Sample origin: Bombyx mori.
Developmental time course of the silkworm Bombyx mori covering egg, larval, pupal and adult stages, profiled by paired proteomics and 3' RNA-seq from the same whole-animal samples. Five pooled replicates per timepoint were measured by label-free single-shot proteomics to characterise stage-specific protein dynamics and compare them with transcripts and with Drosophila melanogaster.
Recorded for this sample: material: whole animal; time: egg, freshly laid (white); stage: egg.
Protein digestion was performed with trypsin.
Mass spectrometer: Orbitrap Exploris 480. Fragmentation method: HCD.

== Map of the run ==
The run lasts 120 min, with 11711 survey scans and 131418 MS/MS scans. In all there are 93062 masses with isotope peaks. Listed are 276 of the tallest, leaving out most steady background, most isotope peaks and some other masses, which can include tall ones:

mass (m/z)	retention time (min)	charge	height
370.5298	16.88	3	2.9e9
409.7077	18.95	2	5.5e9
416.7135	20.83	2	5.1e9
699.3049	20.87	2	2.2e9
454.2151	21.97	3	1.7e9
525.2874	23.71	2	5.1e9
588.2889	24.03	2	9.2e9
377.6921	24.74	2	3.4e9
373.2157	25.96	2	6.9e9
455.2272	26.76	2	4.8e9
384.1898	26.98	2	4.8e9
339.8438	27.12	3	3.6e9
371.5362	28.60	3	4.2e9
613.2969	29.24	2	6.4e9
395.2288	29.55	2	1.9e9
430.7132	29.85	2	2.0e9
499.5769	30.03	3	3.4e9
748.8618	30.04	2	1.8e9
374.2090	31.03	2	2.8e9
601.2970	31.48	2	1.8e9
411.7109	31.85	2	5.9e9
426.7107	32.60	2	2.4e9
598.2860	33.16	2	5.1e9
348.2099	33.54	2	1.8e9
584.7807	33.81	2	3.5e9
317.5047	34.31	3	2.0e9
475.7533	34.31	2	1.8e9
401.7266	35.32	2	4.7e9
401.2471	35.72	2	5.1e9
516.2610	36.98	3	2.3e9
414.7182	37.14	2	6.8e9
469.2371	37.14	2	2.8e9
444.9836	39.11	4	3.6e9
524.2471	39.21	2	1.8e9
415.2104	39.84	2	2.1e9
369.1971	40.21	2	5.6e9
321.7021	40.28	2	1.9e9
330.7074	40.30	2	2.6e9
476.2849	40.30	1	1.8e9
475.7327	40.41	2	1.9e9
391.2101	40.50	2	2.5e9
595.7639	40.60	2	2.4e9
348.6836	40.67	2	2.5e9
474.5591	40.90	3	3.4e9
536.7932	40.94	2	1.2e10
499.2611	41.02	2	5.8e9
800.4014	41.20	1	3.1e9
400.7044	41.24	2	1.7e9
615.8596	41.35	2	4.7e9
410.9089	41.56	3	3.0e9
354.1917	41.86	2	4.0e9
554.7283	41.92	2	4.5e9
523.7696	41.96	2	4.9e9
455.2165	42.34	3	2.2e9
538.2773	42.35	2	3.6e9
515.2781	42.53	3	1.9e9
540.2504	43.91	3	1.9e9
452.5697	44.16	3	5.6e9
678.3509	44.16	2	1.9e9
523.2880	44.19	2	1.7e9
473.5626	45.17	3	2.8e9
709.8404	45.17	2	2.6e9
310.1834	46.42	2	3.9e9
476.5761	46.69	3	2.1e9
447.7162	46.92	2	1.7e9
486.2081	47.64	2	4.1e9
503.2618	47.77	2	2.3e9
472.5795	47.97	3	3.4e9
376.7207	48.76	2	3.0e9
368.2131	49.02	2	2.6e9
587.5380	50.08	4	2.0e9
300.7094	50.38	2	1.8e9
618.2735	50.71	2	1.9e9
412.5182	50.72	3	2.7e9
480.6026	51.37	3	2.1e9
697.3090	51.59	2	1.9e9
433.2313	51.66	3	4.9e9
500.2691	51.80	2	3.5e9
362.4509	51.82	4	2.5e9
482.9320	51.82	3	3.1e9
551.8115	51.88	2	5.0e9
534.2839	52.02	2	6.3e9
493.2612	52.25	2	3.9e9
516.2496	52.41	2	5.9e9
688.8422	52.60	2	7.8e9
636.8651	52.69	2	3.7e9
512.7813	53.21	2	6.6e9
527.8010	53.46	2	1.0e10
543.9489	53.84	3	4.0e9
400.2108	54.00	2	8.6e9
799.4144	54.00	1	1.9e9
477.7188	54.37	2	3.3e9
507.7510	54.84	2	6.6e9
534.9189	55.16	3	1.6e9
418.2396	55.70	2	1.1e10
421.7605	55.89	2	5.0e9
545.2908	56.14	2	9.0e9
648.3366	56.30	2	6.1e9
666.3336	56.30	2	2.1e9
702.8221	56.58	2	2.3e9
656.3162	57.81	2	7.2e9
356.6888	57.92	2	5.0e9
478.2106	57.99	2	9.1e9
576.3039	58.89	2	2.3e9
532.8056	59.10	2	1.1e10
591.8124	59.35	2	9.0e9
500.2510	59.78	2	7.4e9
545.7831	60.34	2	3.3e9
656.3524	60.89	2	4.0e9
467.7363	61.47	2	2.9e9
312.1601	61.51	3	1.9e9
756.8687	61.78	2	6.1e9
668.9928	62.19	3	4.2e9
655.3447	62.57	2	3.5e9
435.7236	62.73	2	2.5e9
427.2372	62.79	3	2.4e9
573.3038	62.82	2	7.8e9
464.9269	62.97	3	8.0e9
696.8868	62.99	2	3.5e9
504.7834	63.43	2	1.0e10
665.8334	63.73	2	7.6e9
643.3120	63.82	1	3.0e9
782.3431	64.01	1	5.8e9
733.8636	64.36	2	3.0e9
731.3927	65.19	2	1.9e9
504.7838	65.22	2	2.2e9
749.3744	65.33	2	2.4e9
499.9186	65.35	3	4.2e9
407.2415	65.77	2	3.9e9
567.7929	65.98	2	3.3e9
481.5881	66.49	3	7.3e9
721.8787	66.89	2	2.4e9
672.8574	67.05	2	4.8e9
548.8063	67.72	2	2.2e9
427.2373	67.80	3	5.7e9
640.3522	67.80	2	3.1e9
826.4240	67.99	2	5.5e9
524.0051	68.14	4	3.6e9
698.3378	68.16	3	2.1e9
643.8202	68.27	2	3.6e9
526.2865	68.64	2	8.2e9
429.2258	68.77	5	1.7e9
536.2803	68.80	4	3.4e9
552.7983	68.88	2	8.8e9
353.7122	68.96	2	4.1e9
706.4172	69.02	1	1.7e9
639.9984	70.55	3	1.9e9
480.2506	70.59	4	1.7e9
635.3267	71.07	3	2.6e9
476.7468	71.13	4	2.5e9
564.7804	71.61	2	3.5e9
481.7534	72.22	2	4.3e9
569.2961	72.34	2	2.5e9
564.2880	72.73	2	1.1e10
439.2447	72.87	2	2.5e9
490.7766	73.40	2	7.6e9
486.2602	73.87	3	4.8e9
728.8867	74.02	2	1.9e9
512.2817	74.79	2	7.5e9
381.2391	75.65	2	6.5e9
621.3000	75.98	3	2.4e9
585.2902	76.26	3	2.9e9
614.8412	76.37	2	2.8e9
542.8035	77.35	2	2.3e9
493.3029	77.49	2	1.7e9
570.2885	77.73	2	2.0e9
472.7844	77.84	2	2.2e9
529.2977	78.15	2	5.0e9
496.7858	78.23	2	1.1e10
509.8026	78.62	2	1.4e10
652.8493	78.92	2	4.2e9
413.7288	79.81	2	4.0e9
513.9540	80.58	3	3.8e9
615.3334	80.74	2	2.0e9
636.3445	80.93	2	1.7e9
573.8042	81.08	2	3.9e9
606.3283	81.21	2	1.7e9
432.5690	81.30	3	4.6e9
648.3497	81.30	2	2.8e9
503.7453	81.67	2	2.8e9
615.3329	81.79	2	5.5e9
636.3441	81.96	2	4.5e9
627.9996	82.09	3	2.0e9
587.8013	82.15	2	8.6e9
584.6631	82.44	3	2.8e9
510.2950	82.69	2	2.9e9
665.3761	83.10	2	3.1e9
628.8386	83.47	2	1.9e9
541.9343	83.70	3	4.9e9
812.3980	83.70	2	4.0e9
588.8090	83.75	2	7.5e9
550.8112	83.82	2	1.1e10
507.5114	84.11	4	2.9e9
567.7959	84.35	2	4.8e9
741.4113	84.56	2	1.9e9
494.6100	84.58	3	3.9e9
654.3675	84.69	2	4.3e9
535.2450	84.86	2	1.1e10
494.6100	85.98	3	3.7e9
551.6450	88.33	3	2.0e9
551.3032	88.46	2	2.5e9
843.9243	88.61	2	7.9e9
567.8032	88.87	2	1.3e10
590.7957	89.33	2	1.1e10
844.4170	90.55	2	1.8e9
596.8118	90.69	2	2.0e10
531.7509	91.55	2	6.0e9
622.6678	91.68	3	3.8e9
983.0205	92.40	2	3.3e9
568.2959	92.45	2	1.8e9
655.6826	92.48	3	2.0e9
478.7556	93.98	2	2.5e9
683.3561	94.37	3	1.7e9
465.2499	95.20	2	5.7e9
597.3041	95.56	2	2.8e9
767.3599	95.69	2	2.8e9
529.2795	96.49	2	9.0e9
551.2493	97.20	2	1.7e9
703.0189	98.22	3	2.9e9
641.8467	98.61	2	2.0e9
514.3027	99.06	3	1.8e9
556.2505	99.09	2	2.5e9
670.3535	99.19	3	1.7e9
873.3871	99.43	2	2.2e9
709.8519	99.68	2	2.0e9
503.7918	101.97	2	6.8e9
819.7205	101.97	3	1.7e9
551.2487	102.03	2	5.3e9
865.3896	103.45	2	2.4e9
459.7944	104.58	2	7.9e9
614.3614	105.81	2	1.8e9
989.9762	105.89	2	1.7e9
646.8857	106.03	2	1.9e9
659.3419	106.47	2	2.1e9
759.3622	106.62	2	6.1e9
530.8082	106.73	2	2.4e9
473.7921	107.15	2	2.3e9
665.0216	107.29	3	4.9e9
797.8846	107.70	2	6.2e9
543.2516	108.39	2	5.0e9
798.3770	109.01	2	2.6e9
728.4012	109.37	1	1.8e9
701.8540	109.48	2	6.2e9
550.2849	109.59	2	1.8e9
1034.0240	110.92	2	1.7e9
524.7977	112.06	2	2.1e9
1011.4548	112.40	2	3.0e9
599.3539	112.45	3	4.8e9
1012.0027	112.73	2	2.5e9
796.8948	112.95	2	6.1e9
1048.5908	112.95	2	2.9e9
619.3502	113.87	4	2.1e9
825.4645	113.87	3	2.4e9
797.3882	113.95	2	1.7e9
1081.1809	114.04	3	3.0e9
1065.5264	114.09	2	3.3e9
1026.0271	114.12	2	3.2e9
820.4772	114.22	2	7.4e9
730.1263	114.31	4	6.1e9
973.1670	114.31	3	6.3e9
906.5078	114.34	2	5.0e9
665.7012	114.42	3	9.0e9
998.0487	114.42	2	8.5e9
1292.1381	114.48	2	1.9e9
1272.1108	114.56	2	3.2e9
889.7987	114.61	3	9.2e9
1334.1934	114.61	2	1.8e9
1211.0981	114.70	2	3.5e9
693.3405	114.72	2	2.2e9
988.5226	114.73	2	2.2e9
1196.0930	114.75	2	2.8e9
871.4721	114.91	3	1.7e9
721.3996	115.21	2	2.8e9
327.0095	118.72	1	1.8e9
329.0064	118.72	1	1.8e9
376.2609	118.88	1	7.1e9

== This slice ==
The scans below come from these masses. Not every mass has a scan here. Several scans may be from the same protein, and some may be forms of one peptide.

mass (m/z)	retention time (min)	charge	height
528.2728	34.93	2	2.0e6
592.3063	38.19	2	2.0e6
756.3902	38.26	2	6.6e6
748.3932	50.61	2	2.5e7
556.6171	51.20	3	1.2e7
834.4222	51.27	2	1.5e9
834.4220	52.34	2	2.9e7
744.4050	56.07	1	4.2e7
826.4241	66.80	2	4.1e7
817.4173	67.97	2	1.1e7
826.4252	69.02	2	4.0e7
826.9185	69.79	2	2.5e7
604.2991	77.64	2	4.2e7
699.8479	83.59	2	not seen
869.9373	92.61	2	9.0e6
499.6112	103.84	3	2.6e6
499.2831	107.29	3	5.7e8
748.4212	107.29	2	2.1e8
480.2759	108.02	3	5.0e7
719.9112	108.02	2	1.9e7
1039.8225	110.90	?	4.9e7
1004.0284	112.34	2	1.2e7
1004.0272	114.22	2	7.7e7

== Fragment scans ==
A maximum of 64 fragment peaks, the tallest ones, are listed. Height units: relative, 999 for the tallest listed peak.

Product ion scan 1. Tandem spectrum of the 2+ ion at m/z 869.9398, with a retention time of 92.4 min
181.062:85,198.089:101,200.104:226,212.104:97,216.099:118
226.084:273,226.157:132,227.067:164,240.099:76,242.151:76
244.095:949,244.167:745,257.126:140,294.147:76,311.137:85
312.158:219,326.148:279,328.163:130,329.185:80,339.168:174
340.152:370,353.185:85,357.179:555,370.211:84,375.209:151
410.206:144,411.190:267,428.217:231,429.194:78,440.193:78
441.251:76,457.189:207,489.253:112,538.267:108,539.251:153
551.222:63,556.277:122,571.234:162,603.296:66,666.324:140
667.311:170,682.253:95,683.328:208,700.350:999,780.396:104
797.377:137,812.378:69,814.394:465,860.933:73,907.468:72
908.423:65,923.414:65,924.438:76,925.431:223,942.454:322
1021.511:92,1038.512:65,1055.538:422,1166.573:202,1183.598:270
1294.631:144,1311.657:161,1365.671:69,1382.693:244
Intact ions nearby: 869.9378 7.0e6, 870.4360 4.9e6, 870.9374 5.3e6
Peak annotations:
ion	m/z
y2+	244.167
y3+	375.209
y4+	489.253
y5+	603.296
y6+	700.350
y7+	814.394
y8+	942.454
y9+	1055.538
y10+	1183.598
y11+	1311.657
y12+	1382.693
b2+	244.095
b3+	357.179
b4+	428.217
b5+	556.277
y2-H2O+	226.157
y6-NH3+	683.328
y8-NH3+	925.431
y9-NH3+	1038.512
y10-NH3+	1166.573
y11-NH3+	1294.631
y12-NH3+	1365.671
b2-H2O+	226.084
b2-NH3+	227.067
b3-H2O+	339.168
b3-NH3+	340.152
b4-H2O+	410.206
b4-NH3+	411.190
b5-H2O+	538.267
b5-NH3+	539.251
b6-H2O+	666.324
b6-NH3+	667.311
b7-NH3+	780.396
b8-H2O+	907.468
b9-H2O+	1021.511
a2+	216.099
a3+	329.185
precursor-H2O++	860.933
int. AQ	200.104
int. NP	212.104
int. QL	242.151
int. QQ	257.126
int. NPN	326.148
int. AQQ	328.163
int. QQL	370.211
int. NPNN	440.193
int. IAQQ	441.251
int. PNNM	457.189
Likeliest peptide: QDIAQQLQNPNNMPK - 0.99

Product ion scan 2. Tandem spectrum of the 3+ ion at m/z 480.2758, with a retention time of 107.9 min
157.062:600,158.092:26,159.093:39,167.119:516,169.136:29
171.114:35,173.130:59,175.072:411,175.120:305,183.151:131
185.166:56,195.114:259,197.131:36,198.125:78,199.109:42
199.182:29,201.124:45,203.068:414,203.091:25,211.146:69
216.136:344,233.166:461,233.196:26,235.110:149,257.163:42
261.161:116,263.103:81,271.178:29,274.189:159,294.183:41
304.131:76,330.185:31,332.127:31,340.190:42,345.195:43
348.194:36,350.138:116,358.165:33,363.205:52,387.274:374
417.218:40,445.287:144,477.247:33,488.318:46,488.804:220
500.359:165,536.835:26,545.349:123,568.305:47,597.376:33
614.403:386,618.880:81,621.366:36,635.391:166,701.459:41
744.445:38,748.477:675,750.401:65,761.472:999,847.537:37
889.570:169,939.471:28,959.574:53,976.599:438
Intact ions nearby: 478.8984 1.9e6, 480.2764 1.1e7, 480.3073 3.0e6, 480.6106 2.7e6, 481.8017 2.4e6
Peak annotations:
ion	m/z
y1+	175.120
y2+	274.189
y3+	387.274
y4+	500.359
y5+	614.403
y6+	761.472
y7+	889.570
y7++	445.287
y8+	976.599
y8++	488.804
y9++	545.349
y10++	618.880
b2+	203.068
b3+	350.138
b8+	939.471
y1-NH3+	158.092
y2-NH3+	257.163
y5-NH3+	597.376
y6-NH3+	744.445
y8-NH3+	959.574
y9-NH3++	536.835
b3-H2O+	332.127
a2+	175.072
int. LS-CO	173.130
int. SK-H2O	198.125
int. LS	201.124
int. SK	216.136
int. FL-CO	233.166
int. DF-CO	235.110
int. FL	261.161
int. DF	263.103
int. FLS-H2O	330.185
int. SKF-H2O	345.195
int. FLS	348.194
int. SKF	363.205
int. SKFN	477.247
Likeliest peptide: SDFLSKFNILVR - 0.99

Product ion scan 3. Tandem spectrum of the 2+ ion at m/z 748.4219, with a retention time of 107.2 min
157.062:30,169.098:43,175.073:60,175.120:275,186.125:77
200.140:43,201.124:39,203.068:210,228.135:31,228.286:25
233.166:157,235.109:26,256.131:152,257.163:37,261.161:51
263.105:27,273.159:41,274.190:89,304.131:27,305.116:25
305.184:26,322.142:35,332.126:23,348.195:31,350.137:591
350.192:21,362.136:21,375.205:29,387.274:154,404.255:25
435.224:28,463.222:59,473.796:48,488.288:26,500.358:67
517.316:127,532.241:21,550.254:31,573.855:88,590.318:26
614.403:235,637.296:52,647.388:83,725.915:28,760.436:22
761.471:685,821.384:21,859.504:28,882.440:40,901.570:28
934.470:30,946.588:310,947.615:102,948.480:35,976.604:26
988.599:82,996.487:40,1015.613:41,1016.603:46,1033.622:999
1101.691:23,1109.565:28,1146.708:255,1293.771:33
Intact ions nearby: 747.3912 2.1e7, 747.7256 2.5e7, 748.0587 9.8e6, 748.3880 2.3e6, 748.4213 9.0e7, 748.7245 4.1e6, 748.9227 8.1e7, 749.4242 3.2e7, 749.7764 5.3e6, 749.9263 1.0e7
Against scan 2, the neutral mass is about 57.02 Da heavier. The peaks in common include that scan's b2+, b3+, y1+, y2+, y3+, y4+, y5+ and y6+. Moved by the same mass, divided by the ion's charge: scan 2's b8+ to 996.487, y7+ to 946.588, y7++ to 473.796, y8+ to 1033.622, y8++ to 517.316.
Peak annotations:
ion	m/z
y1+	175.120
y2+	274.190
y3+	387.274
y4+	500.358
y5+	614.403
y6+	761.471
y7+	946.588
y7++	473.796
y8+	1033.622
y8++	517.316
y9+	1146.708
y9++	573.855
y10+	1293.771
y10++	647.388
b2+	203.068
b3+	350.137
b4+	463.222
b5+	550.254
b7+	882.440
b8+	996.487
b9+	1109.565
y2-NH3+	257.163
y8-H2O+	1015.613
y8-NH3+	1016.603
b3-H2O+	332.126
b5-H2O+	532.241
a2+	175.073
a3+	322.142
a4+	435.224
int. NI-CO	200.140
int. LS	201.124
int. NI	228.135
int. FL-CO	233.166
int. DF-CO	235.109
int. FL	261.161
int. DF	263.105
int. SK[+57.0215]	273.159
int. FLS	348.195
int. FNI	375.205
int. FNIL	488.288
Likeliest peptide: SDFLSK[+57.0215]FNILVR - 0.90

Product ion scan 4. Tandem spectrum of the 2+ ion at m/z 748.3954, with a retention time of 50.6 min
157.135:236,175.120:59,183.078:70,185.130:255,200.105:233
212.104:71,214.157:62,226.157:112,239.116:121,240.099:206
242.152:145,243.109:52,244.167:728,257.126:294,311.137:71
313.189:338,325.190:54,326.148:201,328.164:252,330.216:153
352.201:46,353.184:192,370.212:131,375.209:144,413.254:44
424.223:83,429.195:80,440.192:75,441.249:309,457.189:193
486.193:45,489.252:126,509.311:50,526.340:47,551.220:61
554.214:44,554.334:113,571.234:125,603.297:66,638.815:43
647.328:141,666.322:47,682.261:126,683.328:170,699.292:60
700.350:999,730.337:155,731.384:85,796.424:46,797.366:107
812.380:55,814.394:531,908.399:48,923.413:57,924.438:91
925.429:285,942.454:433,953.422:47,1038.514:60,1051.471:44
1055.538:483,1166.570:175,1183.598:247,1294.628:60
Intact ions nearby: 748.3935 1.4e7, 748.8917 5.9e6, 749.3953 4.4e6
Compared with scan 1, this peptide measures about 243.09 Da lighter. Shared peaks include that scan's y3+, y4+, y5+, y6+, y7+, y8+, y9+ and y10+. Moved by the same mass: that scan's b4+ to 185.130 (b2+ here), b5+ to 313.189 (b3+ here).
Peak annotations:
ion	m/z
y2+	244.167
y3+	375.209
y4+	489.252
y5+	603.297
y6+	700.350
y7+	814.394
y8+	942.454
y9+	1055.538
y10+	1183.598
b2+	185.130
b3+	313.189
b4+	441.249
b5+	554.334
y2-H2O+	226.157
y6-NH3+	683.328
y7-NH3+	797.366
y8-NH3+	925.429
y9-NH3+	1038.514
y10-NH3+	1166.570
y11-NH3+	1294.628
b4-NH3+	424.223
a2+	157.135
a4+	413.254
a5+	526.340
int. AQ	200.105
int. NP	212.104
int. QL-CO	214.157
int. QL	242.152
int. QN	243.109
int. QQ	257.126
int. NPN	326.148
int. AQQ	328.164
int. QQL	370.212
int. NPNN	440.192
int. PNNM	457.189
Likeliest peptide: IAQQLQNPNNMPK - 0.99

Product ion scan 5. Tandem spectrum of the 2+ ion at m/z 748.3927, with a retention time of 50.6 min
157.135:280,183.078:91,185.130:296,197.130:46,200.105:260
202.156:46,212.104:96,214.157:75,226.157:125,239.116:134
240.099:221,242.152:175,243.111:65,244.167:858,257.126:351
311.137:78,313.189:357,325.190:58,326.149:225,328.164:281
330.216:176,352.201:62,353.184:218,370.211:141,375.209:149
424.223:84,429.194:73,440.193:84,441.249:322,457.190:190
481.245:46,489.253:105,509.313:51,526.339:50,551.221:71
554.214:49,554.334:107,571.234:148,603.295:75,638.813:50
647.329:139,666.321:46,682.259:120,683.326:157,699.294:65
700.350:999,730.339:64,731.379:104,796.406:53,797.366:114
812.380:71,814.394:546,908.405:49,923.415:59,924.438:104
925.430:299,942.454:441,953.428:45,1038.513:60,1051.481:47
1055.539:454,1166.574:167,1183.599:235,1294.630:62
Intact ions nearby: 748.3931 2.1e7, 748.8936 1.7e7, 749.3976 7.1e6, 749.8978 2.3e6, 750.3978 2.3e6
The same precursor as scan 4 and at about the same time. The peaks in common include that scan's y3+, y4+, y5+, y6+, y7+, y8+, y9+ and y10+.
Peak annotations:
ion	m/z
y2+	244.167
y3+	375.209
y4+	489.253
y5+	603.295
y6+	700.350
y7+	814.394
y8+	942.454
y9+	1055.539
y10+	1183.599
b2+	185.130
b3+	313.189
b4+	441.249
b5+	554.334
y2-H2O+	226.157
y6-NH3+	683.326
y7-NH3+	797.366
y8-NH3+	925.430
y9-NH3+	1038.513
y10-NH3+	1166.574
y11-NH3+	1294.630
b4-NH3+	424.223
a2+	157.135
a5+	526.339
int. AQ	200.105
int. NP	212.104
int. QL-CO	214.157
int. QL	242.152
int. QN	243.111
int. QQ	257.126
int. NPN	326.149
int. AQQ	328.164
int. QQL	370.211
int. NPNN	440.193
int. PNNM	457.190
Likeliest peptide: IAQQLQNPNNMPK - 0.99

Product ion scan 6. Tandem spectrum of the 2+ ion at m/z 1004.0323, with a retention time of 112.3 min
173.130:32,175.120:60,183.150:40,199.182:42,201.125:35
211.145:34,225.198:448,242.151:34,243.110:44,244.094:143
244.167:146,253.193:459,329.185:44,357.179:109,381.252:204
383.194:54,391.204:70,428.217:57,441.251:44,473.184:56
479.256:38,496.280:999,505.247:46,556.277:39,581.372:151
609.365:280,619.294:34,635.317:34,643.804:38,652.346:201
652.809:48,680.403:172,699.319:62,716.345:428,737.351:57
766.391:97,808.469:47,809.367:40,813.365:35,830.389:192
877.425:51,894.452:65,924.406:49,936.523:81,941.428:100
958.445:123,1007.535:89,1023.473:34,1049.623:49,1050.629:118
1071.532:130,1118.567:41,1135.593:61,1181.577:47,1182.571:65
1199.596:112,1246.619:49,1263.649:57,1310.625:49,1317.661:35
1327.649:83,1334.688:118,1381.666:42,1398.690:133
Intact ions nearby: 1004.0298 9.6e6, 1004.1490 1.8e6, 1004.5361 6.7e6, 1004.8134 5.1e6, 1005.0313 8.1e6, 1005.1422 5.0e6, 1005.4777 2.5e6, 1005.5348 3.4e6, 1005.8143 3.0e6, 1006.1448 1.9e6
Peak annotations:
ion	m/z
y2+	244.167
y3+	391.204
y4+	505.247
y5+	619.294
y6+	716.345
y7+	830.389
y8+	958.445
y9+	1071.532
y10+	1199.596
y11+	1327.649
y12+	1398.690
b2+	253.193
b3+	381.252
b4+	496.280
b5+	609.365
b6+	680.403
b7+	808.469
b8+	936.523
y4-CH4SO+	441.251
y6-CH4SO+	652.346
y6-NH3+	699.319
y7-CH4SO+	766.391
y7-NH3+	813.365
y8-CH4SO+	894.452
y8-NH3+	941.428
y9-CH4SO+	1007.535
y10-CH4SO+	1135.593
y10-NH3+	1182.571
y11-CH4SO+	1263.649
y11-NH3+	1310.625
y12-CH4SO+	1334.688
y12-NH3+	1381.666
b4-NH3+	479.256
a2+	225.198
a5+	581.372
int. LQ	242.151
int. QN	243.110
int. QD	244.094
int. LQD	357.179
int. QDIA	428.217
int. PNNM[+15.9949]	473.184
Likeliest peptide: [+26.0157]-ILQDIAQQLQNPNNM[+15.9949]PK - 0.90

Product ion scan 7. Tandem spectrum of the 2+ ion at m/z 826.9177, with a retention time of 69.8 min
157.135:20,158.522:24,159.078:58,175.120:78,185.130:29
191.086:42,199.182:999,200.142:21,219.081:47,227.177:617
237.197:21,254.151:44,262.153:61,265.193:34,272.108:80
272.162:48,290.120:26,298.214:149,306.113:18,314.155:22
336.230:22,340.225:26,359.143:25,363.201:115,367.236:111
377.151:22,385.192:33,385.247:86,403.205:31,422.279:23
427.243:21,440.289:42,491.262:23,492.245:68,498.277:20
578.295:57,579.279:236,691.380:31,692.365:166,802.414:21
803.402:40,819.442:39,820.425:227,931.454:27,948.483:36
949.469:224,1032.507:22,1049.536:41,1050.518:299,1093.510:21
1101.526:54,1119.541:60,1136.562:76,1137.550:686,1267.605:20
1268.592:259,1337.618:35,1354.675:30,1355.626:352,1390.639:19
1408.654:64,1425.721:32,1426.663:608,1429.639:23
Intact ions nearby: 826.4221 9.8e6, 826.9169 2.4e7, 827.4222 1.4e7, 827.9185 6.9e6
Peak annotations:
ion	m/z
y1+	175.120
y2+	262.153
y3+	363.201
y4+	492.245
y5+	579.279
y6+	692.365
y7+	820.425
y8+	949.469
y9+	1050.518
y10+	1137.550
y11+	1268.592
y12+	1355.626
y13+	1426.663
b2+	227.177
b3+	298.214
b4+	385.247
y7-H2O+	802.414
y7-NH3+	803.402
y8-H2O+	931.454
y9-H2O+	1032.507
y10-H2O+	1119.541
y12-H2O+	1337.618
y13-H2O+	1408.654
b4-H2O+	367.236
b5-H2O+	498.277
a2+	199.182
int. IA-CO	157.135
int. AS	159.078
int. IA	185.130
int. SM-CO	191.086
int. SM	219.081
int. IAS-H2O	254.151
int. ASM-H2O	272.108
int. IAS	272.162
int. ASM	290.120
int. SMS	306.113
int. ASMS	377.151
int. IASM	403.205
Likeliest peptide: LIASMSTEQLSQ[+0.9840]TSR - 0.95

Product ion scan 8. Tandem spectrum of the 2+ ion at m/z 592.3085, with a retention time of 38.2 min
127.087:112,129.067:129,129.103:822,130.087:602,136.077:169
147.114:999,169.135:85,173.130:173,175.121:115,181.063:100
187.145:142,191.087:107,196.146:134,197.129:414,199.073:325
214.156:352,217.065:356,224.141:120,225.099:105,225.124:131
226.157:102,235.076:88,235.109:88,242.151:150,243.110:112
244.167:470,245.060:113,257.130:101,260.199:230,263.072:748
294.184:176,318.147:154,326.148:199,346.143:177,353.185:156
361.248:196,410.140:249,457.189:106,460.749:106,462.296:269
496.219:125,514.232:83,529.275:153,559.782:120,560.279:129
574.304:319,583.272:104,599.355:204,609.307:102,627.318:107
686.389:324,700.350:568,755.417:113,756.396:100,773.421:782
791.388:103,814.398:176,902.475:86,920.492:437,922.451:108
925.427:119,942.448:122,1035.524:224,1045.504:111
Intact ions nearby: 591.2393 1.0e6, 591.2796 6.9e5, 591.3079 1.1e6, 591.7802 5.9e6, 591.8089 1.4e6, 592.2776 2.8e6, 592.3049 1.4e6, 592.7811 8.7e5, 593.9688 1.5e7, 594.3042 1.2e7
Compared with scan 5, the neutral mass is about 312.17 Da lighter. Shared peaks include that scan's y2+, y6+, y7+ and y8+.
Peak annotations:
ion	m/z
y1+	147.114
y2+	244.167
y6+	700.350
y7+	814.398
y8+	942.448
b2+	242.151
y1-H2O+	129.103
y1-NH3+	130.087
y2-H2O+	226.157
y8-NH3+	925.427
b2-H2O+	224.141
b2-NH3+	225.124
b3-NH3+	353.185
b7-H2O+	791.388
a2+	214.156
int. NPN	326.148
int. PNNM	457.189
Likeliest peptide: QLQNPNNMPK - 0.90

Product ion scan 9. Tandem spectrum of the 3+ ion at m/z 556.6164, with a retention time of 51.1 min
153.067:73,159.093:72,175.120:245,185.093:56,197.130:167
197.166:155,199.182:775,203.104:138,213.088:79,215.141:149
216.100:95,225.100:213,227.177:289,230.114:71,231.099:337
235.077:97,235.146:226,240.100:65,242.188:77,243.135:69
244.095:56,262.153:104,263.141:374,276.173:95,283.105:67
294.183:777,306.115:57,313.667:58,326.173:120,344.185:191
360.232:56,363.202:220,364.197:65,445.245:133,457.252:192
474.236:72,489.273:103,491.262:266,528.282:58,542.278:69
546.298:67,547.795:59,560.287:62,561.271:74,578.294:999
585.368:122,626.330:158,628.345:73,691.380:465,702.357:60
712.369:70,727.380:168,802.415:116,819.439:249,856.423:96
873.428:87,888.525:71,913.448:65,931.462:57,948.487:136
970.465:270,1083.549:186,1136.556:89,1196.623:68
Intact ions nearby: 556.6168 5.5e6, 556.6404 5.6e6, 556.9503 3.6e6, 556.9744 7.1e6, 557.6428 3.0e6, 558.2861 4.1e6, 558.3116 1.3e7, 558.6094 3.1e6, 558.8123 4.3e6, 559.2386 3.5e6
Against scan 7, this peptide measures about 15.01 Da heavier. The peaks in common include that scan's b2+, y1+, y2+ and y3+.
Peak annotations:
ion	m/z
y1+	175.120
y2+	262.153
y3+	363.202
y4+	491.262
y5+	578.294
y6+	691.380
y7+	819.439
y8+	948.487
y10+	1136.556
b2+	227.177
y4-NH3+	474.236
y5-H2O+	560.287
y5-NH3+	561.271
y7-NH3+	802.415
y8-NH3+	931.462
b7-H2O+	702.357
a2+	199.182
int. TE-CO	203.104
int. TE-H2O	213.088
int. SQ	216.100
int. QT	230.114
int. TE	231.099
int. SM[+15.9949]	235.077
int. ASM[+15.9949]	306.115
Likeliest peptide: LIASM[+15.9949]STEQLSQTSR - 0.99

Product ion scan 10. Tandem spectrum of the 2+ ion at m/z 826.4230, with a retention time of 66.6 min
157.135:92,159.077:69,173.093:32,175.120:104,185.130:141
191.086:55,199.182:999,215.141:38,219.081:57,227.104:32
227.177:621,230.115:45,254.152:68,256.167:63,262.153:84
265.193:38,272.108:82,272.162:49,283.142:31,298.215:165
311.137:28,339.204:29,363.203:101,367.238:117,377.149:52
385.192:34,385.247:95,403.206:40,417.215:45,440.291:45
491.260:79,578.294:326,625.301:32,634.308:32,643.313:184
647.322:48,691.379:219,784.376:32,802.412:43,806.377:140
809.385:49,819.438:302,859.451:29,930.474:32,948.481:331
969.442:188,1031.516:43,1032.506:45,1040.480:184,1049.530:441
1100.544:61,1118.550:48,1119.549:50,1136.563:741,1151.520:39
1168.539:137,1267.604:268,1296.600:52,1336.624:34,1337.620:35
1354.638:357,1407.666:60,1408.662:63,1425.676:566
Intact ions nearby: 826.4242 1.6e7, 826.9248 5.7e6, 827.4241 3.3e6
Against scan 7, this peptide measures about 0.99 Da lighter. Recurring here: scan 7's b2+, b3+, b4+, y1+, y2+ and y3+. Shifted by that mass: that scan's y4+ to 491.260, y5+ to 578.294, y6+ to 691.379, y7+ to 819.438, y8+ to 948.481.
Peak annotations:
ion	m/z
y1+	175.120
y2+	262.153
y3+	363.203
y4+	491.260
y5+	578.294
y6+	691.379
y7+	819.438
y8+	948.481
y9+	1049.530
y10+	1136.563
y11+	1267.604
y11++	634.308
y12+	1354.638
y13+	1425.676
b2+	227.177
b3+	298.215
b4+	385.247
y7-NH3+	802.412
y8-H2O+	930.474
y9-H2O+	1031.516
y9-NH3+	1032.506
y10-H2O+	1118.550
y11-H2O++	625.301
y12-H2O+	1336.624
y12-NH3+	1337.620
y13-H2O+	1407.666
b4-H2O+	367.238
a2+	199.182
int. IA-CO	157.135
int. AS	159.077
int. IA	185.130
int. SM-CO	191.086
int. SM	219.081
int. QT	230.115
int. IAS-H2O	254.152
int. IAS	272.162
int. ASMS	377.149
int. IASM	403.206
y10-H2O+ iso1	1119.549
y13-H2O+ iso1	1408.662
Likeliest peptide: LIASMSTEQLSQTSR - 0.99

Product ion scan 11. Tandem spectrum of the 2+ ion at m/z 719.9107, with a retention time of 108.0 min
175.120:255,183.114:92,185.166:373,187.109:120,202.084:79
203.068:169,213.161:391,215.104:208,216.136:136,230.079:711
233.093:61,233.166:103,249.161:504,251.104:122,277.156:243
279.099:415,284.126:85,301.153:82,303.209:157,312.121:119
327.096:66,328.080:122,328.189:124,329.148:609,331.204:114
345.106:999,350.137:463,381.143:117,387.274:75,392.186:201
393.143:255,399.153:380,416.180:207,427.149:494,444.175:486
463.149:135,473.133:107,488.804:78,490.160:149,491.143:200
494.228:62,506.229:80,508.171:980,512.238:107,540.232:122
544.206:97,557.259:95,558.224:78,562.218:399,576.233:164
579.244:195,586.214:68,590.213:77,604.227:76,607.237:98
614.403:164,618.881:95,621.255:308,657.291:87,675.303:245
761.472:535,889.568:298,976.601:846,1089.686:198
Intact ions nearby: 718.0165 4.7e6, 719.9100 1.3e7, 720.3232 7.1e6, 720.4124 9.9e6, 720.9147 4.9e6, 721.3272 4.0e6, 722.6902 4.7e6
The same neutral mass as scan 2, at another charge and at about the same time. The peaks in common include that scan's y1+, y3+, y5+, y6+, y7+, y8+, y8++ and y10++.
Peak annotations:
ion	m/z
y1+	175.120
y3+	387.274
y5+	614.403
y6+	761.472
y7+	889.568
y8+	976.601
y8++	488.804
y9+	1089.686
y10++	618.881
b2+	203.068
b3+	350.137
Likeliest peptide: SDFLSKFNILVR - 0.99

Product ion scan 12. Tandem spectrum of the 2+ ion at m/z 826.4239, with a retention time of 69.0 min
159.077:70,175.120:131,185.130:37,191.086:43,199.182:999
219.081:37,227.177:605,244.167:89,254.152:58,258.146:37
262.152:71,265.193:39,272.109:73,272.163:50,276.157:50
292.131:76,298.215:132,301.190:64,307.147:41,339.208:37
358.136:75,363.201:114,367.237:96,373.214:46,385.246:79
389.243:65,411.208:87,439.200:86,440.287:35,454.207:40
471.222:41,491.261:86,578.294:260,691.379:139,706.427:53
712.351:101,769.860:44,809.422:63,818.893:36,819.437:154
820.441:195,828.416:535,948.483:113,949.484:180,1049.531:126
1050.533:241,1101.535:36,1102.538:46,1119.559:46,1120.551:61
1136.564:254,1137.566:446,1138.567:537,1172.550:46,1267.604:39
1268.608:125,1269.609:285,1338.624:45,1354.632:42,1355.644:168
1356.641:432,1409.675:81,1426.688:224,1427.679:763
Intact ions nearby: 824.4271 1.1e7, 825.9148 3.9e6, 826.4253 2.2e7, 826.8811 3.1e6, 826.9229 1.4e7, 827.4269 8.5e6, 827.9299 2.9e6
The same precursor as scan 10, but 2 min later. The peaks in common include that scan's y5+, y6+, y7+, y8+, y9+, y10+, y11+ and y12+.
Peak annotations:
ion	m/z
y1+	175.120
y2+	262.152
y3+	363.201
y4+	491.261
y5+	578.294
y6+	691.379
y7+	819.437
y8+	948.483
y9+	1049.531
y10+	1136.564
y11+	1267.604
y12+	1354.632
b2+	227.177
b3+	298.215
b4+	385.246
b4-H2O+	367.237
a2+	199.182
int. IAS-H2O	254.152
int. IAS	272.163
Likeliest peptide: LIASMSTEQLSQTSR - 0.99

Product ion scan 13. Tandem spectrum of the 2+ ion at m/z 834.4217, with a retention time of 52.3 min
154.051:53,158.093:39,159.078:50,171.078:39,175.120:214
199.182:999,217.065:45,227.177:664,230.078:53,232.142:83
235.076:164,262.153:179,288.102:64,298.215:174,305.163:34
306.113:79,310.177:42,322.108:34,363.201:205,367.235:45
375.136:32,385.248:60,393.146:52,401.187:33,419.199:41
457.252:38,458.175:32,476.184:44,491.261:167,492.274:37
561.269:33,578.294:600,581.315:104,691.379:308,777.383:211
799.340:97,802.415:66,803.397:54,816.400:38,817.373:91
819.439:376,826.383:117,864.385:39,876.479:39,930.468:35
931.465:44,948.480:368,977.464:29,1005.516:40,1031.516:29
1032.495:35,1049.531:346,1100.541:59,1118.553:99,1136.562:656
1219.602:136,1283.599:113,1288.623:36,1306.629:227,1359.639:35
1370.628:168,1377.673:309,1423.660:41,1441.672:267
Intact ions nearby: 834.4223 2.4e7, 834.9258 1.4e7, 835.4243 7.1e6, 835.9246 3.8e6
The same neutral mass as scan 9, at another charge. Shared peaks include scan 9's y2+, y3+, y4+, y5+, y6+, y7+, y8+ and y10+.
Peak annotations:
ion	m/z
y1+	175.120
y2+	262.153
y3+	363.201
y4+	491.261
y5+	578.294
y6+	691.379
y7+	819.439
y8+	948.480
y9+	1049.531
y10+	1136.562
y11+	1283.599
y12+	1370.628
y13+	1441.672
b2+	227.177
b3+	298.215
b4+	385.248
b9+	977.464
y1-NH3+	158.093
y5-NH3+	561.269
y7-NH3+	802.415
y8-H2O+	930.468
y9-H2O+	1031.516
y9-NH3+	1032.495
y10-H2O+	1118.553
y11-CH4SO+	1219.602
y12-CH4SO+	1306.629
y13-CH4SO+	1377.673
y13-H2O+	1423.660
b4-H2O+	367.235
b12-NH3+	1288.623
a2+	199.182
int. AS	159.078
int. SM[+15.9949]-H2O	217.065
int. SM[+15.9949]	235.076
int. ASM[+15.9949]-H2O	288.102
int. ASM[+15.9949]	306.113
int. SM[+15.9949]S	322.108
int. ASM[+15.9949]S	393.146
int. IASM[+15.9949]	419.199
Likeliest peptide: LIASM[+15.9949]STEQLSQTSR - 0.99

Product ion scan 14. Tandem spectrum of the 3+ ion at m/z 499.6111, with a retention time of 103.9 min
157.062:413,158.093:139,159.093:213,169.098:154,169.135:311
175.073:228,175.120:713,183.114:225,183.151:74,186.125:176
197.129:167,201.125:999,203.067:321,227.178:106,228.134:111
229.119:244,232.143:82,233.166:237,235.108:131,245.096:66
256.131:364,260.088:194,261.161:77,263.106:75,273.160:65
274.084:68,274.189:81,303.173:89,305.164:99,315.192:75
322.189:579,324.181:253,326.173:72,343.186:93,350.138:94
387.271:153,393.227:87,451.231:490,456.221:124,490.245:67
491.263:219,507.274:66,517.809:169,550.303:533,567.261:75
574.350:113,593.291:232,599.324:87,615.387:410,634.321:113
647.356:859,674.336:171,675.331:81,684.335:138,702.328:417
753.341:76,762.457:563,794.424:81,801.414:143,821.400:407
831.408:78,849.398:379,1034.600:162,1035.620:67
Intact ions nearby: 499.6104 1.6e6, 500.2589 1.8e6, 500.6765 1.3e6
Compared with scan 3, this peptide measures about 0.98 Da heavier. Recurring here: that scan's b2+, b3+, y1+, y2+ and y3+. Shifted by that mass, divided by the ion's charge: that scan's y8+ to 1034.600, y8++ to 517.809, y9++ to 574.350.
Peak annotations:
ion	m/z
y1+	175.120
y2+	274.189
y3+	387.271
y8+	1034.600
y8++	517.809
y9++	574.350
b2+	203.067
b3+	350.138
y1-NH3+	158.093
a2+	175.073
Likeliest peptide: SDFLSK[+58.0055]FNILVR - 0.65

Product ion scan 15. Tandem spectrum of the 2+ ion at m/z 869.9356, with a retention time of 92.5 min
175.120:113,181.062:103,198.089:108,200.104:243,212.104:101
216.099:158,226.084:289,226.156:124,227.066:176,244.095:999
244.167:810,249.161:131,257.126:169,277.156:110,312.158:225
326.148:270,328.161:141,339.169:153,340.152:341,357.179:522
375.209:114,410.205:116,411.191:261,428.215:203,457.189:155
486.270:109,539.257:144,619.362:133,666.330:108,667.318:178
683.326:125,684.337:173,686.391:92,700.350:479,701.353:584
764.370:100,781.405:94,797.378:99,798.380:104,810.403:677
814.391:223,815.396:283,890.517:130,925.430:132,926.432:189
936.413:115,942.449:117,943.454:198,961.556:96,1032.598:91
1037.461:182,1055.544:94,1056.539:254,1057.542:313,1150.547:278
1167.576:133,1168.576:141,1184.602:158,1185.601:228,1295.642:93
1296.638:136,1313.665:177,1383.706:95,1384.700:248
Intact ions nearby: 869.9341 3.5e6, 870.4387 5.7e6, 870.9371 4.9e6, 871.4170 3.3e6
Same precursor as scan 1 and at about the same time. Shared peaks include that scan's b3+, b4+, y2+, y3+, y6+, y7+, y8+ and y9+.
Peak annotations:
ion	m/z
y2+	244.167
y3+	375.209
y6+	700.350
y7+	814.391
y8+	942.449
y9+	1055.544
b2+	244.095
b3+	357.179
b4+	428.215
b6+	684.337
y2-H2O+	226.156
y6-NH3+	683.326
y8-NH3+	925.430
b2-H2O+	226.084
b2-NH3+	227.066
b3-H2O+	339.169
b3-NH3+	340.152
b4-H2O+	410.205
b4-NH3+	411.191
b5-NH3+	539.257
b6-H2O+	666.330
b6-NH3+	667.318
a2+	216.099
int. AQ	200.104
int. NP	212.104
int. QQ	257.126
int. NPN	326.148
int. AQQ	328.161
int. PNNM	457.189
Likeliest peptide: QDIAQQLQNPNNMPK - 0.99

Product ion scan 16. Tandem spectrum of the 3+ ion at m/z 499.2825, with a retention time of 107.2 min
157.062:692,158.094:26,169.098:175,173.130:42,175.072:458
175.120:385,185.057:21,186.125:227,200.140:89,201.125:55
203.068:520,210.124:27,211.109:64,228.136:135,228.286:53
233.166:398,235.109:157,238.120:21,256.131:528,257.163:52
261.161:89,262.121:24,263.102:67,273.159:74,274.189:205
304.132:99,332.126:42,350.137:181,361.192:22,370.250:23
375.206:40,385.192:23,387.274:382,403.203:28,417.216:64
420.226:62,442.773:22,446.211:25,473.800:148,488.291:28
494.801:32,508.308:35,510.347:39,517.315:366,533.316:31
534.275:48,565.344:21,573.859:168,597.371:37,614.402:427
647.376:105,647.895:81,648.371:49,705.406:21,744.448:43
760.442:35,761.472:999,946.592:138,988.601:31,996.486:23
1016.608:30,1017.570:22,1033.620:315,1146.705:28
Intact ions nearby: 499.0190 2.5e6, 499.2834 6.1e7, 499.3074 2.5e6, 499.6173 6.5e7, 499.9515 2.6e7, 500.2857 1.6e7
Same neutral mass as scan 3, in a different charge state and at about the same time. Shared peaks include scan 3's y5+, y6+, y7+, y7++, y8+, y8++, y9+ and y9++.
Peak annotations:
ion	m/z
y1+	175.120
y2+	274.189
y3+	387.274
y5+	614.402
y6+	761.472
y7+	946.592
y7++	473.800
y8+	1033.620
y8++	517.315
y9+	1146.705
y9++	573.859
b2+	203.068
b3+	350.137
b8+	996.486
y1-NH3+	158.094
y2-NH3+	257.163
y3-NH3+	370.250
y5-NH3+	597.371
y6-NH3+	744.448
y8-H2O++	508.308
y9-NH3++	565.344
b2-H2O+	185.057
b3-H2O+	332.126
a2+	175.072
int. LS-CO	173.130
int. NI-CO	200.140
int. LS	201.125
int. NI	228.136
int. FL-CO	233.166
int. DF-CO	235.109
int. FL	261.161
int. FN	262.121
int. DF	263.102
int. SK[+57.0215]	273.159
int. FNI	375.206
int. SK[+57.0215]F	420.226
int. FNIL	488.291
int. FLSK[+57.0215]	533.316
int. SK[+57.0215]FN	534.275
Likeliest peptide: SDFLSK[+57.0215]FNILVR - 0.90

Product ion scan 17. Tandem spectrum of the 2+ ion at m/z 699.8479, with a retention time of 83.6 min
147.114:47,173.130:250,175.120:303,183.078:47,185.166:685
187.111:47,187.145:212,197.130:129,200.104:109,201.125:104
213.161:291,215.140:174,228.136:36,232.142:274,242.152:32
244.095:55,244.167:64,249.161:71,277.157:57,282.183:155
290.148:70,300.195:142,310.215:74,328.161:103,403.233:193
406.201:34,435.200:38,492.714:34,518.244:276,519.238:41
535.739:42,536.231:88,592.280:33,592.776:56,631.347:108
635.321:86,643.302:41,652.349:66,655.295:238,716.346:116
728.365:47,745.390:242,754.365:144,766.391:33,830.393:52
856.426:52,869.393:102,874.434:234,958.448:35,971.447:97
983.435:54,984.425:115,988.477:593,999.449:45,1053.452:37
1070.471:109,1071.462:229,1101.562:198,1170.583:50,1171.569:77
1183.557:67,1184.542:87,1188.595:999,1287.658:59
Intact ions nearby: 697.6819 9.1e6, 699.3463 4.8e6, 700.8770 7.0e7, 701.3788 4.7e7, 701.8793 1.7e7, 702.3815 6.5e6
Compared with scan 6, this peptide measures about 608.37 Da lighter. Recurring here: scan 6's y2+, y6+, y7+ and y8+. Shifted by that mass: scan 6's b7+ to 200.104 (b2+ here), b8+ to 328.161 (b3+ here).
Peak annotations:
ion	m/z
y1+	147.114
y2+	244.167
y6+	716.346
y7+	830.393
y8+	958.448
b2+	200.104
b3+	328.161
y6-CH4SO+	652.349
y7-CH4SO+	766.391
b2-NH3+	183.078
Likeliest peptide: AQQLQNPNNM[+15.9949]PK - 0.75

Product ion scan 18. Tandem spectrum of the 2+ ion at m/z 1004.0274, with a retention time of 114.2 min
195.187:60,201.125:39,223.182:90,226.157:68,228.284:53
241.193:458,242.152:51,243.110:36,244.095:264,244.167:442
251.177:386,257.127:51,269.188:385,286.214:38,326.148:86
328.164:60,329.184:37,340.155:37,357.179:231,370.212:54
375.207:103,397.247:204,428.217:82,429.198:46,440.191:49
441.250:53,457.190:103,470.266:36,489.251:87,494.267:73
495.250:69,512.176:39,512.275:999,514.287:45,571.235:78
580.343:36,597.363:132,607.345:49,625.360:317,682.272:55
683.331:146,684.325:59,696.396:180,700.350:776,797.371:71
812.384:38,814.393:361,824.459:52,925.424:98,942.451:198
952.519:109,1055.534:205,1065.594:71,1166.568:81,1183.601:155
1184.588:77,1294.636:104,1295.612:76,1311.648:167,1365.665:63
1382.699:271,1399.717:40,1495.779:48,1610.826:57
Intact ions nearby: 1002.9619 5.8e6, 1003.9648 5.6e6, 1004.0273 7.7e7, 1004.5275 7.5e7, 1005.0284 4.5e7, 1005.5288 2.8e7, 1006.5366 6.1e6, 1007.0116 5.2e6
Relative to scan 1, this peptide measures about 268.18 Da heavier. Recurring here: scan 1's y4+, y6+, y7+, y8+, y9+, y10+, y11+ and y12+. Shifted by that mass: scan 1's b2+ to 512.275 (b4+ here), b3+ to 625.360 (b5+ here), b4+ to 696.396 (b6+ here), b5+ to 824.459 (b7+ here).
Peak annotations:
ion	m/z
y2+	244.167
y3+	375.207
y4+	489.251
y6+	700.350
y7+	814.393
y8+	942.451
y9+	1055.534
y10+	1183.601
y11+	1311.648
y12+	1382.699
y13+	1495.779
y14+	1610.826
b2+	269.188
b3+	397.247
b4+	512.275
b5+	625.360
b6+	696.396
b7+	824.459
b8+	952.519
b9+	1065.594
y2-H2O+	226.157
y6-NH3+	683.331
y7-NH3+	797.371
y8-NH3+	925.424
y10-NH3+	1166.568
y11-NH3+	1294.636
y12-NH3+	1365.665
b2-H2O+	251.177
b4-H2O+	494.267
b4-NH3+	495.250
b5-H2O+	607.345
a2+	241.193
a5+	597.363
int. LQ	242.152
int. QN	243.110
int. QD	244.095
int. QQ	257.127
int. NPN	326.148
int. AQQ	328.164
int. LQD	357.179
int. QQL	370.212
int. QDIA	428.217
int. NPNN	440.191
int. IAQQ	441.250
int. PNNM	457.190
int. LQDI	470.266
Likeliest peptide: [+42.0106]-ILQDIAQQLQNPNNMPK - 0.80

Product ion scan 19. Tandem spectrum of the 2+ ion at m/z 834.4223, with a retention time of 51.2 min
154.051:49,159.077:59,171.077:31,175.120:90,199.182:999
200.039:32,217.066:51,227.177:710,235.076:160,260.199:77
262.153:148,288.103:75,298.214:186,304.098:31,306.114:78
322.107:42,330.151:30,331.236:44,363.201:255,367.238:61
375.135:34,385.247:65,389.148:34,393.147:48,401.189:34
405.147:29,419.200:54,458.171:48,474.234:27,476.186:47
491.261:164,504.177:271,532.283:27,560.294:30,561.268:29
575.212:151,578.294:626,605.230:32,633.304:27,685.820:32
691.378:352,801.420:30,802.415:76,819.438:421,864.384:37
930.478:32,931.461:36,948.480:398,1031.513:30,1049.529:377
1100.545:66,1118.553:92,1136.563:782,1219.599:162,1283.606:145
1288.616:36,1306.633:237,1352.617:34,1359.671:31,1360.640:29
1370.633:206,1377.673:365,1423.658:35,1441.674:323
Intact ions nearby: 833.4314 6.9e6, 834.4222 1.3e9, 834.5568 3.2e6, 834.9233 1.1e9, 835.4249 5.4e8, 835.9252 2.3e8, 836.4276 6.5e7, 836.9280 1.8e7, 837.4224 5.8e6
The same precursor as scan 13. The peaks in common include that scan's y6+, y7+, y8+, y9+, y10+, y11+, y12+ and y13+.
Peak annotations:
ion	m/z
y1+	175.120
y2+	262.153
y3+	363.201
y4+	491.261
y5+	578.294
y6+	691.378
y7+	819.438
y8+	948.480
y9+	1049.529
y10+	1136.563
y11+	1283.606
y12+	1370.633
y12++	685.820
y13+	1441.674
b2+	227.177
b3+	298.214
b4+	385.247
b5+	532.283
y4-NH3+	474.234
y5-NH3+	561.268
y7-H2O+	801.420
y7-NH3+	802.415
y8-H2O+	930.478
y8-NH3+	931.461
y9-H2O+	1031.513
y10-H2O+	1118.553
y11-CH4SO+	1219.599
y11-H2O++	633.304
y12-CH4SO+	1306.633
y12-H2O+	1352.617
y13-CH4SO+	1377.673
y13-H2O+	1423.658
b4-H2O+	367.238
b12-NH3+	1288.616
a2+	199.182
int. AS	159.077
int. SM[+15.9949]-H2O	217.066
int. SM[+15.9949]	235.076
int. ASM[+15.9949]-H2O	288.103
int. SM[+15.9949]S-H2O	304.098
int. ASM[+15.9949]	306.114
int. SM[+15.9949]S	322.107
int. ASM[+15.9949]S	393.147
int. IASM[+15.9949]	419.200
Likeliest peptide: LIASM[+15.9949]STEQLSQTSR - 0.99

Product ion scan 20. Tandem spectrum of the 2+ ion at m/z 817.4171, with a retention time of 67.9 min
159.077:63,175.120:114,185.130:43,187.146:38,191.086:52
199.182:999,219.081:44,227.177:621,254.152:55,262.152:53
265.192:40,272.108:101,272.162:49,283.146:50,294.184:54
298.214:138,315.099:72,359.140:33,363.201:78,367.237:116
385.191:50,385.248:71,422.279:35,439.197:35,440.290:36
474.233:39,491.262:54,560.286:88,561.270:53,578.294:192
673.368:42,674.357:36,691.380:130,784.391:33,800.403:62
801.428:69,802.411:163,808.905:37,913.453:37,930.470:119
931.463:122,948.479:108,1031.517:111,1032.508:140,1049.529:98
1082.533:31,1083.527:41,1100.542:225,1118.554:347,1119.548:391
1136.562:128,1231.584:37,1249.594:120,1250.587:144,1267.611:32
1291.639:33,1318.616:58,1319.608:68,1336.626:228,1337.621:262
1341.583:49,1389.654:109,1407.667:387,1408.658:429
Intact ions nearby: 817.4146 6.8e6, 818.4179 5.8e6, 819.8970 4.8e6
Relative to scan 10, the neutral mass is about 18.01 Da lighter. The peaks in common include that scan's y1+, y2+, y3+, y4+, y5+, y6+, y8+ and y9+. Moved by the same mass: that scan's y10+ to 1118.554, y11+ to 1249.594, y12+ to 1336.626, y13+ to 1407.667.
Peak annotations:
ion	m/z
y1+	175.120
y2+	262.152
y3+	363.201
y4+	491.262
y5+	578.294
y6+	691.380
y8+	948.479
y9+	1049.529
y10+	1118.554
y11+	1249.594
y12+	1336.626
y13+	1407.667
b2+	227.177
b3+	298.214
b4+	385.248
y4-NH3+	474.233
y5-H2O+	560.286
y5-NH3+	561.270
y6-H2O+	673.368
y6-NH3+	674.357
y7-H2O+	801.428
y7-NH3+	802.411
y8-H2O+	930.470
y8-NH3+	931.463
y9-H2O+	1031.517
y9-NH3+	1032.508
y10-H2O+	1100.542
y11-H2O+	1231.584
y12-H2O+	1318.616
y12-NH3+	1319.608
y13-H2O+	1389.654
b4-H2O+	367.237
a2+	199.182
precursor-NH3++	808.905
int. AS	159.077
int. IA	185.130
int. SM-CO	191.086
int. SM	219.081
int. IAS-H2O	254.152
int. IAS	272.162
int. ASMS[-18.0106]	359.140
y10+ iso1	1119.548
y11+ iso1	1250.587
y12+ iso1	1337.621
Likeliest peptide: LIASMS[-18.0106]TEQLSQTSR - 0.75; LIASMST[-18.0106]EQLSQTSR - 0.15
Same sequence; the site is what is uncertain.

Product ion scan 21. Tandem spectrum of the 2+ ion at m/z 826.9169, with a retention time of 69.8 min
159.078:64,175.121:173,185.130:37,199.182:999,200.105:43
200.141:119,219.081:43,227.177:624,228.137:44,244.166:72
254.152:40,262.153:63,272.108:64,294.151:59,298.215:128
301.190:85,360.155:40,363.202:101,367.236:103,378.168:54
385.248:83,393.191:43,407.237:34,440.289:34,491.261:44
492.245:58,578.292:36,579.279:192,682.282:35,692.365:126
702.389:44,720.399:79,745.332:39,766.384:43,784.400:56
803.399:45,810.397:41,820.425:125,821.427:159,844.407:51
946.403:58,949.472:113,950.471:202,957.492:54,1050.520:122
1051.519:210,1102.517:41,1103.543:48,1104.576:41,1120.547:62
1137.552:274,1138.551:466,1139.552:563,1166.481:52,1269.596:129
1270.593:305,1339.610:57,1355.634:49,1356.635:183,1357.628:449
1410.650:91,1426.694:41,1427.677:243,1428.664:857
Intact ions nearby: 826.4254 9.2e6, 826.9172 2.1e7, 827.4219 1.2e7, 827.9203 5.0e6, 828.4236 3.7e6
Same precursor as scan 7 and at about the same time. The peaks in common include that scan's y4+, y5+, y6+, y7+, y8+, y9+, y10+ and y12+.
Peak annotations:
ion	m/z
y1+	175.121
y2+	262.153
y3+	363.202
y4+	492.245
y5+	579.279
y6+	692.365
y7+	820.425
y8+	949.472
y9+	1050.520
y10+	1137.552
y12+	1355.634
b2+	227.177
b3+	298.215
b4+	385.248
y7-NH3+	803.399
b4-H2O+	367.236
a2+	199.182
Likeliest peptide: LIASMSTEQLSQ[+0.9840]TSR - 0.98

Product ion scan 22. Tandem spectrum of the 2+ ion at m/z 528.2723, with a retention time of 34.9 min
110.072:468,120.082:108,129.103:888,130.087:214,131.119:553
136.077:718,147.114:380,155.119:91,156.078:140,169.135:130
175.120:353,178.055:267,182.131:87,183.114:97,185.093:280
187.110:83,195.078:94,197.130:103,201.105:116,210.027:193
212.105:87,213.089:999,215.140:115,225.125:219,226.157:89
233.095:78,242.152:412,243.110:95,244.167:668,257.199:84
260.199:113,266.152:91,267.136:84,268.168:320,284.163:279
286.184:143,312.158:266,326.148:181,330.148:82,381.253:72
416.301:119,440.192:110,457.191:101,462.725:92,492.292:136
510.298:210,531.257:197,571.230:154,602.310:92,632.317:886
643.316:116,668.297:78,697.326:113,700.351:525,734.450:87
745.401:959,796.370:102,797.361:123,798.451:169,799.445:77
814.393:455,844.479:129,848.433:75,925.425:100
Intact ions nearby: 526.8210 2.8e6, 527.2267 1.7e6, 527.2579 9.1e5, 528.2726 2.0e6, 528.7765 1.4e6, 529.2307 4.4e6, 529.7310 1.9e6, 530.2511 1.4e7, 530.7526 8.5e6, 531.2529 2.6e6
Relative to scan 8, this peptide measures about 128.07 Da lighter. The peaks in common include scan 8's y1+, y2+, y6+ and y7+.
Peak annotations:
ion	m/z
y1+	147.114
y2+	244.167
y6+	700.351
y7+	814.393
b2+	242.152
y1-H2O+	129.103
y1-NH3+	130.087
y2-H2O+	226.157
y7-NH3+	797.361
y8-NH3+	925.425
b2-NH3+	225.125
int. NPN	326.148
int. NPNN	440.192
int. PNNM	457.191
Likeliest peptide: LQNPNNMPK - 0.99

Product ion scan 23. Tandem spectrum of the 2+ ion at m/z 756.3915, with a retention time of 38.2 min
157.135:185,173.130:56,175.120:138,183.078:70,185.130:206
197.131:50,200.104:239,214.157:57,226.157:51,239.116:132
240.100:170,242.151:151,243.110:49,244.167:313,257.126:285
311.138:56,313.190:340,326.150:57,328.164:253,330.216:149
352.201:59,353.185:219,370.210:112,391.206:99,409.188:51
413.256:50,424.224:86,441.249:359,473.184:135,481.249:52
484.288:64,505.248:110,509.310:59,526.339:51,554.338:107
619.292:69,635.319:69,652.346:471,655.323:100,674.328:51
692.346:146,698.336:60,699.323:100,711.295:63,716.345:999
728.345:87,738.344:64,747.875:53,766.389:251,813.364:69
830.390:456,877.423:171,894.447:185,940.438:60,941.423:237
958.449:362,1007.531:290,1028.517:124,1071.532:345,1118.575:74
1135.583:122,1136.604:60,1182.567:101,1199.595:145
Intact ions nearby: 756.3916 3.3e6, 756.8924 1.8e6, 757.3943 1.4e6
Compared with scan 4, this peptide measures about 15.99 Da heavier. The peaks in common include that scan's b2+, b3+, b4+, b5+ and y2+. Moved by the same mass: that scan's y3+ to 391.206, y4+ to 505.248, y5+ to 619.292, y6+ to 716.345, y7+ to 830.390.
Peak annotations:
ion	m/z
y2+	244.167
y3+	391.206
y4+	505.248
y5+	619.292
y6+	716.345
y7+	830.390
y8+	958.449
y9+	1071.532
y10+	1199.595
b2+	185.130
b3+	313.190
b4+	441.249
b5+	554.338
b9+	1007.531
y2-H2O+	226.157
y6-CH4SO+	652.346
y6-NH3+	699.323
y7-CH4SO+	766.389
y7-NH3+	813.364
y8-CH4SO+	894.447
y8-NH3+	941.423
y10-NH3+	1182.567
b4-NH3+	424.224
a2+	157.135
a4+	413.256
a5+	526.339
precursor-NH3++	747.875
int. AQ	200.104
int. QL-CO	214.157
int. QL	242.151
int. QN	243.110
int. QQ	257.126
int. NPN	326.150
int. AQQ	328.164
int. QQL	370.210
int. PNNM[+15.9949]	473.184
Likeliest peptide: IAQQLQNPNNM[+15.9949]PK - 0.99

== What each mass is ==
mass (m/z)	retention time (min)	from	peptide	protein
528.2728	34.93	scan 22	LQNPNNMPK	VG
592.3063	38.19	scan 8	QLQNPNNMPK	VG
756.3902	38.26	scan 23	IAQQLQNPNNM[+15.9949]PK	VG
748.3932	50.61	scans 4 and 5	IAQQLQNPNNMPK	VG
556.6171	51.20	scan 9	LIASM[+15.9949]STEQLSQTSR	VG
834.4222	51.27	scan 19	LIASM[+15.9949]STEQLSQTSR	VG
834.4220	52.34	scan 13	LIASM[+15.9949]STEQLSQTSR	VG
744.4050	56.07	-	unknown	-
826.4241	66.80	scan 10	LIASMSTEQLSQTSR	VG
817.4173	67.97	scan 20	LIASMS[-18.0106]TEQLSQTSR (site uncertain)	VG
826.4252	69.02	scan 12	LIASMSTEQLSQTSR	VG
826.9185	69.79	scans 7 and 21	LIASMSTEQLSQ[+0.9840]TSR	VG
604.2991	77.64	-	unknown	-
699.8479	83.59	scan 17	AQQLQNPNNM[+15.9949]PK (uncertain)	VG, if the peptide is right
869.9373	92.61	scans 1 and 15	QDIAQQLQNPNNMPK	VG
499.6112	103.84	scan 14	SDFLSK[+58.0055]FNILVR (uncertain)	VG, if the peptide is right
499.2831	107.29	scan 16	SDFLSK[+57.0215]FNILVR	VG
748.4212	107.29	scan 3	SDFLSK[+57.0215]FNILVR	VG
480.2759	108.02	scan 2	SDFLSKFNILVR	VG
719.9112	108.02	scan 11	SDFLSKFNILVR	VG
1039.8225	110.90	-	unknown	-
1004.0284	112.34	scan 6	[+26.0157]-ILQDIAQQLQNPNNM[+15.9949]PK	VG
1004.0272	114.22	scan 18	[+42.0106]-ILQDIAQQLQNPNNMPK (uncertain)	VG, if the peptide is right

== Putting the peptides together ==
- Scans 1, 2, 3, 4, 5, 6, 7, 8, 9, 10, 11, 12, 13, 15, 16, 19, 20, 21, 22 and 23: 7 peptides of Vitellogenin (VG, Q27309). These scans cover residues 438-481 of its 1782 residues. Scans 14, 17 and 18 may belong here too.